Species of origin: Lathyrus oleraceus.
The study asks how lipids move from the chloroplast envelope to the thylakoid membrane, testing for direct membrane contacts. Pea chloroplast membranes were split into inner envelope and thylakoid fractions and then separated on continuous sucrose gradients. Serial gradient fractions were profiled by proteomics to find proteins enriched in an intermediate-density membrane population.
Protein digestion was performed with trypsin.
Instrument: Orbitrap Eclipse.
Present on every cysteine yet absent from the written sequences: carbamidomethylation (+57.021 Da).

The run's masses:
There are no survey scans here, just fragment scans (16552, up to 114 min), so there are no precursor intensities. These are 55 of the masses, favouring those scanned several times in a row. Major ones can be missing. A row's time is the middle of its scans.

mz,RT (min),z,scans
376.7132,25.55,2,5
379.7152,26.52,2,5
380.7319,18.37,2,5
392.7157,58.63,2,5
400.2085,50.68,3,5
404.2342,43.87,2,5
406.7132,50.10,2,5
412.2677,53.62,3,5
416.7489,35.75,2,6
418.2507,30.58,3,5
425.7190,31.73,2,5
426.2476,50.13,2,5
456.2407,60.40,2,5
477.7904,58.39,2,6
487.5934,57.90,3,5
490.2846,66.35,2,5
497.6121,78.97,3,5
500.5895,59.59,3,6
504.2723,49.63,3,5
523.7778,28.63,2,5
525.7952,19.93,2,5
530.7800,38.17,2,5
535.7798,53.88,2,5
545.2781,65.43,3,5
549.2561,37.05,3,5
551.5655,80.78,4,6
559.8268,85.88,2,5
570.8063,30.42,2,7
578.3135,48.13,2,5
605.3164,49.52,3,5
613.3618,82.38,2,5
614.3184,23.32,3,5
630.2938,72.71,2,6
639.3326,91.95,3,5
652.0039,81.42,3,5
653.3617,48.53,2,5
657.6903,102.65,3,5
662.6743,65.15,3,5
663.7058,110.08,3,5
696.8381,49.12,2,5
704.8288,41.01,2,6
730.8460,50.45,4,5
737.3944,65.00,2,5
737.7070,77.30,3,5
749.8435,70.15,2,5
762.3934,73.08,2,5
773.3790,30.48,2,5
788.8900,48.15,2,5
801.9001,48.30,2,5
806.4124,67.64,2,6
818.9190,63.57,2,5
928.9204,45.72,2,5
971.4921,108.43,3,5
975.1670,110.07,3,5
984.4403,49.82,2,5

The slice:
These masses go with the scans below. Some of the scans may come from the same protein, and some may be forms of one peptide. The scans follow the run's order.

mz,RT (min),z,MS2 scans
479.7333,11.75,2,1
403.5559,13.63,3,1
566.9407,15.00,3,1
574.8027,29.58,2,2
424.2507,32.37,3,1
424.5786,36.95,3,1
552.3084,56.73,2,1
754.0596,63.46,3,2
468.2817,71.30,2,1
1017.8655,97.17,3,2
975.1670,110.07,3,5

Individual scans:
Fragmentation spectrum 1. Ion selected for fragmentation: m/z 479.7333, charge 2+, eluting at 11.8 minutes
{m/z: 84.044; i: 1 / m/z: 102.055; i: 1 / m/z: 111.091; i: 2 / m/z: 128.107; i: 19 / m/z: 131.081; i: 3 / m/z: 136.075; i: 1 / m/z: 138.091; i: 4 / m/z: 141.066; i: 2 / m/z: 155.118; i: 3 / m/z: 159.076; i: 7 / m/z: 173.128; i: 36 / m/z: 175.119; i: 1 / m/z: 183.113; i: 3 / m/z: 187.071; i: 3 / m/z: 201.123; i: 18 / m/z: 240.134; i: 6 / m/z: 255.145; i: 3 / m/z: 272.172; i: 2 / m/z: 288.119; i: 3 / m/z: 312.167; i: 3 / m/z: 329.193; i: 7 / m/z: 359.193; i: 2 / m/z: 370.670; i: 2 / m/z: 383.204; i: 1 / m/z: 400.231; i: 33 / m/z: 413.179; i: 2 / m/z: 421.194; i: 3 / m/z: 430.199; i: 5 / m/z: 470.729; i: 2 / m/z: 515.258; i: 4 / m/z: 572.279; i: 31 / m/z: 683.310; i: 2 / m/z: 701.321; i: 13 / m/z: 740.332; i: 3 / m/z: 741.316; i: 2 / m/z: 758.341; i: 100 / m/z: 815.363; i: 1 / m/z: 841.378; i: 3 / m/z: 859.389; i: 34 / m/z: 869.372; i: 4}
Best match: VTGEGDAGPR
Estimated confidence: near certain, 99%
Source protein: DnaJ homologue (P92424)
Fragment matches: 175.119 is y1+; 272.172 is y2+; 329.193 is y3+; 400.231 is y4+; 515.258 is y5+; 572.279 is y6+; 701.321 is y7+; 758.341 is y8+; 859.389 is y9+; 430.199 is y9++; 201.123 is b2+; 255.145 is y2-NH3+; 312.167 is y3-NH3+; 383.204 is y4-NH3+; 683.310 is y7-H2O+; 740.332 is y8-H2O+; 741.316 is y8-NH3+; 370.670 is y8-H2O++; 841.378 is y9-H2O+; 421.194 is y9-H2O++; 183.113 is b2-H2O+; 240.134 is b3-H2O+; 173.128 is a2+; 470.729 is p-H2O++; 131.081 is internal TG-CO; 141.066 is internal TG-H2O; 159.076 is internal TG; 187.071 is internal GE; 288.119 is internal TGE; 84.044 is E-H2O immonium; 102.055 is E immonium

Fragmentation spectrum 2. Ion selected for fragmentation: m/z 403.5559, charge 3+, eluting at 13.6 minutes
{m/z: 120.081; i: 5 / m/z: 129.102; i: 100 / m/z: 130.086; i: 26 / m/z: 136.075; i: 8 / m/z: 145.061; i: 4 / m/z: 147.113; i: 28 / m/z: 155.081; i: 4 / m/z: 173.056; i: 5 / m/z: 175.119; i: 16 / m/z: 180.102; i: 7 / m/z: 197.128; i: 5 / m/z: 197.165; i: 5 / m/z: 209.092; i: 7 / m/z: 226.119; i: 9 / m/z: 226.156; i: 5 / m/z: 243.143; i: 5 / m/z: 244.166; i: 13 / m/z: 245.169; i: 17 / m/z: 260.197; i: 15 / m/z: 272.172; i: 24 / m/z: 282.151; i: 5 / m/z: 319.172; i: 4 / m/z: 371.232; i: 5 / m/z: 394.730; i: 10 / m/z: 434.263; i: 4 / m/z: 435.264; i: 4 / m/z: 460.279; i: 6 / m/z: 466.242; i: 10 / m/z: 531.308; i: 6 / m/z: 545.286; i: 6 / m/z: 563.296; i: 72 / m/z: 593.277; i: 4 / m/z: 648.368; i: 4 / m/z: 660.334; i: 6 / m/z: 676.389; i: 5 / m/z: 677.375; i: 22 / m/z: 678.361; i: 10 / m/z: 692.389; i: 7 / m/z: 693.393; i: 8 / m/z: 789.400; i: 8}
Best match: KYKEEAAELK
Estimated confidence: near certain, 99%
Source protein: transketolase (KIW84_066448, A0A9D4WI64)
Fragment matches: 147.113 is y1+; 260.197 is y2+; 460.279 is y4+; 531.308 is y5+; 789.400 is y7+; 129.102 is y1-H2O+; 130.086 is y1-NH3+; 371.232 is y3-H2O+; 660.334 is b5-H2O+; 136.075 is Y immonium

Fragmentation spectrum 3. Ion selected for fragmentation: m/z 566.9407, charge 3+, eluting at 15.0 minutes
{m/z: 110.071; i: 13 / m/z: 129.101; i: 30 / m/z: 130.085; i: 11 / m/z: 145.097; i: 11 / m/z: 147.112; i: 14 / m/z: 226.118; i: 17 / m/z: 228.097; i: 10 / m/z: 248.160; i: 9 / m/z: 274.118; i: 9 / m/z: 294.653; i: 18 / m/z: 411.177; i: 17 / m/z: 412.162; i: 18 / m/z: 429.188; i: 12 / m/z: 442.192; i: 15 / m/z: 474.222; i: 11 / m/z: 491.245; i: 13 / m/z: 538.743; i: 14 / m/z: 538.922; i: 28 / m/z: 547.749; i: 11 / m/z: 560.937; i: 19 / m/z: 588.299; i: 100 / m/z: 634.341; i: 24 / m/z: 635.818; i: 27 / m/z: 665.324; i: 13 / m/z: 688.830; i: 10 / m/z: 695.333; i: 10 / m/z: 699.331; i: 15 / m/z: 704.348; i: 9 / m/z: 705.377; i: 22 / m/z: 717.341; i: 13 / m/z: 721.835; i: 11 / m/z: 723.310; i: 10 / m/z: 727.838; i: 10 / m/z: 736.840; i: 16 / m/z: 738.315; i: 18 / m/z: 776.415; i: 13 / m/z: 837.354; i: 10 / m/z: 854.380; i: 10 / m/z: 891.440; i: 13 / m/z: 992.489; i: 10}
Best match: QYHPDVNKEPGATDK
Estimated confidence: near certain, 99%
Source protein: DnaJ homologue (P92424)
Fragment matches: 147.112 is y1+; 491.245 is y5+; 588.299 is y6+; 294.653 is y6++; 717.341 is y7+; 635.818 is y12++; 704.348 is y13++; 429.188 is b3+; 854.380 is b7+; 129.101 is y1-H2O+; 130.085 is y1-NH3+; 474.222 is y5-NH3+; 699.331 is y7-H2O+; 274.118 is b2-H2O+; 411.177 is b3-H2O+; 412.162 is b3-NH3+; 723.310 is b6-NH3+; 837.354 is b7-NH3+; 547.749 is b9-NH3++; 560.937 is p-H2O+++; 226.118 is internal PGA; 442.192 is internal PGATD; 110.071 is H immonium

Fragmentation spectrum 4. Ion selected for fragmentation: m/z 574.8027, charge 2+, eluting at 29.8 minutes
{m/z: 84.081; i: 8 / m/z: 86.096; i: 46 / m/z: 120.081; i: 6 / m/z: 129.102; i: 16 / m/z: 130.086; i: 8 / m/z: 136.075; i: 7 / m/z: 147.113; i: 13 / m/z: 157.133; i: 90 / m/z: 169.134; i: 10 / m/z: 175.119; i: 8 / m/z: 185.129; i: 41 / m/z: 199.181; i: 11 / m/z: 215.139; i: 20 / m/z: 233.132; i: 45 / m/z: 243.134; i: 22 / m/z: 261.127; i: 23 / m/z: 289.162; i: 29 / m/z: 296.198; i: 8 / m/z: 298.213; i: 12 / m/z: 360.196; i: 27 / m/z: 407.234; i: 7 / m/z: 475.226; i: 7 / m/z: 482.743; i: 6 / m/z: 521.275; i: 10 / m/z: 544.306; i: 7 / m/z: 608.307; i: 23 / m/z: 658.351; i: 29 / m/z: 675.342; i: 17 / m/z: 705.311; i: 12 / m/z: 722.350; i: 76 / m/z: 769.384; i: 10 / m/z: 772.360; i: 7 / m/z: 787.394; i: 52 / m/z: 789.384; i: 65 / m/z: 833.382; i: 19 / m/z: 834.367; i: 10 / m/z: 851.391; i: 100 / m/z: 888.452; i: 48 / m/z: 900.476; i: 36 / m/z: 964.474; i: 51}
Best match: ALIENSNM(ox)IK
Estimated confidence: near certain, 99%
Source protein: Homogentisate phytyltransferase 2 (KIW84_062457, A0A9D4W552)
Fragment matches: 147.113 is y1+; 407.234 is y3+; 521.275 is y4+; 608.307 is y5+; 722.350 is y6+; 851.391 is y7+; 964.474 is y8+; 482.743 is y8++; 185.129 is b2+; 298.213 is b3+; 129.102 is y1-H2O+; 130.086 is y1-NH3+; 544.306 is y5-CH4SO+; 658.351 is y6-CH4SO+; 787.394 is y7-CH4SO+; 833.382 is y7-H2O+; 834.367 is y7-NH3+; 900.476 is y8-CH4SO+; 157.133 is a2+; 215.139 is internal IE-CO; 233.132 is internal M(ox)I-CO; 243.134 is internal IE; 261.127 is internal M(ox)I; 84.081 is K-NH3 immonium; 86.096 is L/I immonium

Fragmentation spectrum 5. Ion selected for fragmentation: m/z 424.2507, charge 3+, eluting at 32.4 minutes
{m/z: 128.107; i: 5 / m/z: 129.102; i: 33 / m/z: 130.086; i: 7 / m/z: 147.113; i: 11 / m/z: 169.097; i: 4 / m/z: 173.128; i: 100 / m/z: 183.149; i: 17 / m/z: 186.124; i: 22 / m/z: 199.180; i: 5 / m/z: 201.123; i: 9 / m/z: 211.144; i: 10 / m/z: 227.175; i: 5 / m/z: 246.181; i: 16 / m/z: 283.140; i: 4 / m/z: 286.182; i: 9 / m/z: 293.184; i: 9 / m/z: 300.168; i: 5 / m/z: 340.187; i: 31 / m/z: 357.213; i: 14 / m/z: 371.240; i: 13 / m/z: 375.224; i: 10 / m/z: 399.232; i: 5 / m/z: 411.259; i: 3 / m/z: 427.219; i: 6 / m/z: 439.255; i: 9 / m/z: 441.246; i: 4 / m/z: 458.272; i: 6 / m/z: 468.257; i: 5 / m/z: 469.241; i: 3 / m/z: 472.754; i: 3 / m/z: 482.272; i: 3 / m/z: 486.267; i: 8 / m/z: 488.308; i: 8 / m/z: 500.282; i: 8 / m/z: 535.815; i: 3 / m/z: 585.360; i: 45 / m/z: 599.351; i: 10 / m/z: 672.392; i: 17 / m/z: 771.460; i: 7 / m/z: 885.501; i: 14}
Best match: SIGKNVSPIEVK
Estimated confidence: near certain, 99%
Source protein: Photosystem I reaction center subunit II, chloroplastic (KIW84_046436, A0A9D4XR09)
Fragment matches: 147.113 is y1+; 246.181 is y2+; 375.224 is y3+; 488.308 is y4+; 585.360 is y5+; 293.184 is y5++; 672.392 is y6+; 771.460 is y7+; 885.501 is y8+; 535.815 is y10++; 201.123 is b2+; 500.282 is b5+; 599.351 is b6+; 129.102 is y1-H2O+; 130.086 is y1-NH3+; 357.213 is y3-H2O+; 482.272 is b5-H2O+; 173.128 is a2+; 183.149 is internal PI-CO; 186.124 is internal GK; 211.144 is internal PI; 300.168 is internal GKN; 340.187 is internal PIE; 399.232 is internal GKNV; 427.219 is internal SPIE; 439.255 is internal PIEV

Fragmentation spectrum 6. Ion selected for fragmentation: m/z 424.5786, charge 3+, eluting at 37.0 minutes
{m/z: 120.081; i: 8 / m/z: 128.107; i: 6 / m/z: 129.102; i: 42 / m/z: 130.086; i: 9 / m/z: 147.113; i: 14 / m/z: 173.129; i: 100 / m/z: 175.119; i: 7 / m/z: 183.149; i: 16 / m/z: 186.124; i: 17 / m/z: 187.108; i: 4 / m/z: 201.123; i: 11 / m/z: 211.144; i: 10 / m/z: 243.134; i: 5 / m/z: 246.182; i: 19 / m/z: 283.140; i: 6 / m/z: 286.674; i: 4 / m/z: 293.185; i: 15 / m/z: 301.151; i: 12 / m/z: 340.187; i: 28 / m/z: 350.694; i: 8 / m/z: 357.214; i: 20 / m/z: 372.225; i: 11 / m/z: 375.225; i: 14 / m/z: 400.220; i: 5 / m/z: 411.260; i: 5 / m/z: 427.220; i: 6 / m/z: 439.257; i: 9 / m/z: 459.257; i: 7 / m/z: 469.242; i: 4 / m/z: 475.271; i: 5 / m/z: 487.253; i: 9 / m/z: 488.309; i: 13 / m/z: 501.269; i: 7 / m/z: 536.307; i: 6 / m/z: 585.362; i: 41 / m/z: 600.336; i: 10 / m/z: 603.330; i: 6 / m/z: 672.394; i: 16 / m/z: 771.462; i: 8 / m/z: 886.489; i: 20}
Relative to scan 5, the neutral mass is about 0.98 Da heavier. The peaks in common include scan 5's y1+, y2+, y3+, y4+, y5+, y5++, y6+ and y7+. Moved by the same mass, divided by the ion's charge: scan 5's b5+ to 501.269, b6+ to 600.336, y8+ to 886.489, y10++ to 536.307.
Best match: SIGKN(deam)VSPIEVK
Estimated confidence: near certain, 99%
Source protein: Photosystem I reaction center subunit II, chloroplastic (KIW84_046436, A0A9D4XR09)
Fragment matches: 147.113 is y1+; 246.182 is y2+; 375.225 is y3+; 488.309 is y4+; 585.362 is y5+; 293.185 is y5++; 672.394 is y6+; 771.462 is y7+; 886.489 is y8+; 536.307 is y10++; 201.123 is b2+; 501.269 is b5+; 600.336 is b6+; 129.102 is y1-H2O+; 130.086 is y1-NH3+; 357.214 is y3-H2O+; 173.129 is a2+; 183.149 is internal PI-CO; 186.124 is internal GK; 187.108 is internal VS; 211.144 is internal PI; 243.134 is internal IE; 301.151 is internal GKN(deam); 340.187 is internal PIE; 400.220 is internal GKN(deam)V; 427.220 is internal SPIE; 439.257 is internal PIEV

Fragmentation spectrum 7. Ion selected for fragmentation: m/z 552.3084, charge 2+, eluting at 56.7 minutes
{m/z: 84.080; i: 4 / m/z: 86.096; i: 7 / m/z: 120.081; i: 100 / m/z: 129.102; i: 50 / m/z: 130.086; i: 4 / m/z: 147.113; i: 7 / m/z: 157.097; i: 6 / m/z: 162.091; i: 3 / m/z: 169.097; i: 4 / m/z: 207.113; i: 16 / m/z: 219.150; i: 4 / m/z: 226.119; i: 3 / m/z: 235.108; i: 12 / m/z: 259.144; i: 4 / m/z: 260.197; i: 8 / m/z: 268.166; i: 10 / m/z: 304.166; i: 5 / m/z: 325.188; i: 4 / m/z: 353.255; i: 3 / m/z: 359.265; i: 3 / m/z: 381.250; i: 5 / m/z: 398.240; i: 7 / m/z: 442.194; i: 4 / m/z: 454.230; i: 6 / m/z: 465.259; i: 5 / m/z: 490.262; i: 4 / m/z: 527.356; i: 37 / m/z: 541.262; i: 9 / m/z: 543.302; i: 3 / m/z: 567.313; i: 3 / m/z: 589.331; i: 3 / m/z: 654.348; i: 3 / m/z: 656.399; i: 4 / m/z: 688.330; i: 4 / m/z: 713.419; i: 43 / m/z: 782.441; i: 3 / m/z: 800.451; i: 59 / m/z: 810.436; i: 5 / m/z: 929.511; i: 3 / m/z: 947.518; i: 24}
Best match: GVFSGEPAVIK
Estimated confidence: near certain, 99%
Source protein: Translocon-associated protein subunit beta (KIW84_033159, A0A9D4XV76)
Fragment matches: 147.113 is y1+; 260.197 is y2+; 359.265 is y3+; 527.356 is y5+; 656.399 is y6+; 713.419 is y7+; 800.451 is y8+; 947.518 is y9+; 157.097 is b2+; 304.166 is b3+; 130.086 is y1-NH3+; 782.441 is y8-H2O+; 929.511 is y9-H2O+; 465.259 is y9-H2O++; 129.102 is a2+; 543.302 is p-H2O++; 169.097 is internal PA; 207.113 is internal FS-CO; 235.108 is internal FS; 268.166 is internal PAV; 381.250 is internal PAVI; 84.080 is K-NH3 immonium; 86.096 is L/I immonium; 120.081 is F immonium

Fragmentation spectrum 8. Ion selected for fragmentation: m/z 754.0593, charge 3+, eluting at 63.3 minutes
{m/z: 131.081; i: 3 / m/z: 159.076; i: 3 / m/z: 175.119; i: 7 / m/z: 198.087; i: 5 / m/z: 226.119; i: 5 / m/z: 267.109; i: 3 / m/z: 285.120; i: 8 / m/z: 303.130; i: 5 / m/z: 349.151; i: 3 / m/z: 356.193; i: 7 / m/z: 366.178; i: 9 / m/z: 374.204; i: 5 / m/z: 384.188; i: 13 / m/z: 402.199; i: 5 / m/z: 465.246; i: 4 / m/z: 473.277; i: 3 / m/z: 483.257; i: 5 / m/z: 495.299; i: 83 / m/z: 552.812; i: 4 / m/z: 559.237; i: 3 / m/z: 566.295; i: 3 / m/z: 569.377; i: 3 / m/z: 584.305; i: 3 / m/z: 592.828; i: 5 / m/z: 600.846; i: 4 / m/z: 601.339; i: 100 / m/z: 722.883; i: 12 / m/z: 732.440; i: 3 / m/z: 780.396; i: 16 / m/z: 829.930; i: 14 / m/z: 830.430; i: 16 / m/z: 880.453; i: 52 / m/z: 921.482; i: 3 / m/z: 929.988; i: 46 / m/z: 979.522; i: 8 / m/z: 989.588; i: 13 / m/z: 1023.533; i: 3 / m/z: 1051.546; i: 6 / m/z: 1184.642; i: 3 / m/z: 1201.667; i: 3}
Best match: unassigned
Part of the spectrum fits: GTGSVVTVDQDPNTRYPVVVR, charge 3, m/z 753.73; its peaks: 159.076 is b2+; 175.119 is y1+; 303.130 is b4+; 402.199 is b5+; 569.377 is y5+; 732.440 is y6+; 989.588 is y8+

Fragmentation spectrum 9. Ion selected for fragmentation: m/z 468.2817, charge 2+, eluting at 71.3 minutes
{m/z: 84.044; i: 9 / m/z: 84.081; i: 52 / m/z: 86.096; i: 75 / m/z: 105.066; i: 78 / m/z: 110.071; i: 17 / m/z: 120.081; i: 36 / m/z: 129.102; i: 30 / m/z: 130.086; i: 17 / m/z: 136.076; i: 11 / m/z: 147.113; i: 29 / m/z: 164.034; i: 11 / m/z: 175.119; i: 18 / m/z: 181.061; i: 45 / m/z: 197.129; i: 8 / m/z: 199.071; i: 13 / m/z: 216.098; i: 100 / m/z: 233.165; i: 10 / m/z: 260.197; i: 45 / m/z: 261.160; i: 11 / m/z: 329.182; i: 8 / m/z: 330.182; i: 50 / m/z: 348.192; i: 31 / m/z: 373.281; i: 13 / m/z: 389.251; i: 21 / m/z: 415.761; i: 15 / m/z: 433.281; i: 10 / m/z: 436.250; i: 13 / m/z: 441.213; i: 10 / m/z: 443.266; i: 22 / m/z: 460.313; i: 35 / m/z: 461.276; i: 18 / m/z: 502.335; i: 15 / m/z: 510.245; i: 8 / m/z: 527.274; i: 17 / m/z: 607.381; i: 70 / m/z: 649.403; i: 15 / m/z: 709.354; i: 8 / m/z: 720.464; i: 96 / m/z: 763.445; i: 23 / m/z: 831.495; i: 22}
Best match: SQIFSILK
Estimated confidence: near certain, 99%
Source protein: Methyltransferase type 11 domain-containing protein (KIW84_023476, A0A9D5BC24)
Fragment matches: 147.113 is y1+; 260.197 is y2+; 373.281 is y3+; 460.313 is y4+; 607.381 is y5+; 720.464 is y6+; 216.098 is b2+; 329.182 is b3+; 129.102 is y1-H2O+; 130.086 is y1-NH3+; 831.495 is y7-NH3+; 415.761 is y7-H2O++; 199.071 is b2-NH3+; 233.165 is internal IF-CO; 261.160 is internal IF; 330.182 is internal IFS-H2O; 348.192 is internal IFS; 461.276 is internal IFSI; 84.044 is Q-NH3 immonium; 84.081 is K-NH3 immonium; 86.096 is L/I immonium; 120.081 is F immonium

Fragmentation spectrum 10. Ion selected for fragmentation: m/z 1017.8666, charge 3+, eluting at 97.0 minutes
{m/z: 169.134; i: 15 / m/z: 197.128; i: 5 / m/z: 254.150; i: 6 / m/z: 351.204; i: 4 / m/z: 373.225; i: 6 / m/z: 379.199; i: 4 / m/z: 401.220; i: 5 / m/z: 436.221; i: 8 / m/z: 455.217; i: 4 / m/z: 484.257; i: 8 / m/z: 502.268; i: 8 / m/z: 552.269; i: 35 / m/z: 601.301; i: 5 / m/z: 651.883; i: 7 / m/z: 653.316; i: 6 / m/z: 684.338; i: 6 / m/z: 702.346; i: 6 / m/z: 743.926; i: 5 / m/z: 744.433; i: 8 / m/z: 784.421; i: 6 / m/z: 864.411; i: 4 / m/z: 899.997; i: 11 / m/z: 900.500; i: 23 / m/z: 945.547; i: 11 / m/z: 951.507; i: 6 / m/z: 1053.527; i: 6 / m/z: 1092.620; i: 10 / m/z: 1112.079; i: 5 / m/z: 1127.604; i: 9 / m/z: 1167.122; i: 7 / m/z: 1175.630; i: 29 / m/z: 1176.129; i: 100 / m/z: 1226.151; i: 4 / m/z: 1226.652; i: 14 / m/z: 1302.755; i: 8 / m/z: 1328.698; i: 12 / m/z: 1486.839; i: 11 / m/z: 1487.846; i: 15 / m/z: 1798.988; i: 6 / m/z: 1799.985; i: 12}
Best match: EAPVGFTPPELDPNTPSPIFGGSTGGLLRK
Estimated confidence: toss-up, 60%
Other candidates: something else [toss-up, 40%]
Source protein: Photosystem I reaction center subunit II, chloroplastic (KIW84_046436, A0A9D4XR09), if the peptide is right
Fragment matches: 945.547 is y10+; 1092.620 is y11+; 1302.755 is y13+; 651.883 is y13++; 1486.839 is y15+; 743.926 is y15++; 1798.988 is y18+; 899.997 is y18++; 1175.630 is y23++; 1226.151 is y24++; 601.301 is b6+; 702.346 is b7+; 1167.122 is y23-NH3++; 379.199 is b4-H2O+; 436.221 is b5-H2O+; 684.338 is b7-H2O+; 254.150 is internal PVG; 401.220 is internal PVGF; 455.217 is internal PELD; 502.268 is internal PVGFT; 552.269 is internal PPELD; 744.433 is y15++ isotope; 1487.846 is y15+ isotope; 1799.985 is y18+ isotope

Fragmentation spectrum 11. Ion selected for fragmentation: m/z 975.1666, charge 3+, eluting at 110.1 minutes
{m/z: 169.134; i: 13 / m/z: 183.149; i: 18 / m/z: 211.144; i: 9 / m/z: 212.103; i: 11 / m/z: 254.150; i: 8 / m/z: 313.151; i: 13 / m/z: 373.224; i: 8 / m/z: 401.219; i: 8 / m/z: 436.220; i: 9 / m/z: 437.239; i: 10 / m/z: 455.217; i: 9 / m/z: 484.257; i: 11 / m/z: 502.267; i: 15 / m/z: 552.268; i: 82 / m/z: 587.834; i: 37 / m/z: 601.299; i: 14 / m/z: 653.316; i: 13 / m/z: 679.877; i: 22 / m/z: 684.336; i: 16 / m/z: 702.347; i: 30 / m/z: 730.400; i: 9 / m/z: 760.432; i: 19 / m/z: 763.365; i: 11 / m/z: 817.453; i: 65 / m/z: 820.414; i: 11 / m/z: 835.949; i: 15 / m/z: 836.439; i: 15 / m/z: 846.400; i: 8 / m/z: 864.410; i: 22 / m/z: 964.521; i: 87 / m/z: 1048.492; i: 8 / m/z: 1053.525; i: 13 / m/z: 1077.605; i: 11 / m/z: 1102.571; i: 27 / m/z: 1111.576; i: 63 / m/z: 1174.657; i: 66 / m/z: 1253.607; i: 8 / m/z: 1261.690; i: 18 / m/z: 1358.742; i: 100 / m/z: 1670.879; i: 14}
Best match: EAPVGFTPPELDPNTPSPIFGGSTGGLLR
Estimated confidence: very likely, 90%
Source protein: Photosystem I reaction center subunit II, chloroplastic (KIW84_046436, A0A9D4XR09)
Fragment matches: 760.432 is y8+; 817.453 is y9+; 964.521 is y10+; 1077.605 is y11+; 1174.657 is y12+; 587.834 is y12++; 1261.690 is y13+; 1358.742 is y14+; 679.877 is y14++; 730.400 is y15++; 1670.879 is y17+; 835.949 is y17++; 1111.576 is y22++; 601.299 is b6+; 702.347 is b7+; 1253.607 is b12+; 1102.571 is y22-H2O++; 436.220 is b5-H2O+; 684.336 is b7-H2O+; 183.149 is internal PI-CO; 211.144 is internal PI; 212.103 is internal PN; 254.150 is internal PVG; 313.151 is internal PNT; 401.219 is internal PVGF; 437.239 is internal PPEL; 455.217 is internal PELD; 502.267 is internal PVGFT; 552.268 is internal PPELD

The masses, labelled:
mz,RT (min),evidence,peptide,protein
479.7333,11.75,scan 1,VTGEGDAGPR,DnaJ homologue (P92424)
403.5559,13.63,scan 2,KYKEEAAELK,transketolase (A0A9D4WI64)
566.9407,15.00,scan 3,QYHPDVNKEPGATDK,DnaJ homologue (P92424)
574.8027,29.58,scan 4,ALIENSNM(ox)IK,Homogentisate phytyltransferase 2 (A0A9D4W552)
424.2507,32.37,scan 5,SIGKNVSPIEVK,"Photosystem I reaction center subunit II, chloroplastic (A0A9D4XR09)"
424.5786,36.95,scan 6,SIGKN(deam)VSPIEVK,"Photosystem I reaction center subunit II, chloroplastic (A0A9D4XR09)"
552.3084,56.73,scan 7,GVFSGEPAVIK,Translocon-associated protein subunit beta (A0A9D4XV76)
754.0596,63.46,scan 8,no label,-
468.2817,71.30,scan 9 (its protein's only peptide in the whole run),SQIFSILK,Methyltransferase type 11 domain-containing protein (A0A9D5BC24) (rests on one peptide)
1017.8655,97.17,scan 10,EAPVGFTPPELDPNTPSPIFGGSTGGLLRK (uncertain),"Photosystem I reaction center subunit II, chloroplastic (A0A9D4XR09), if the peptide is right"
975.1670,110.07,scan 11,EAPVGFTPPELDPNTPSPIFGGSTGGLLR,"Photosystem I reaction center subunit II, chloroplastic (A0A9D4XR09)"

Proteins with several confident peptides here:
- Scans 1 and 3: 2 peptides of DnaJ homologue (P92424). These scans cover residues 97-111 and 306-315 of its 498 residues.
- Scans 5, 6 and 11: 2 peptides of Photosystem I reaction center subunit II, chloroplastic (KIW84_046436, A0A9D4XR09). These scans cover residues 60-88 and 186-197 of its 220 residues. Scan 10 may belong here too.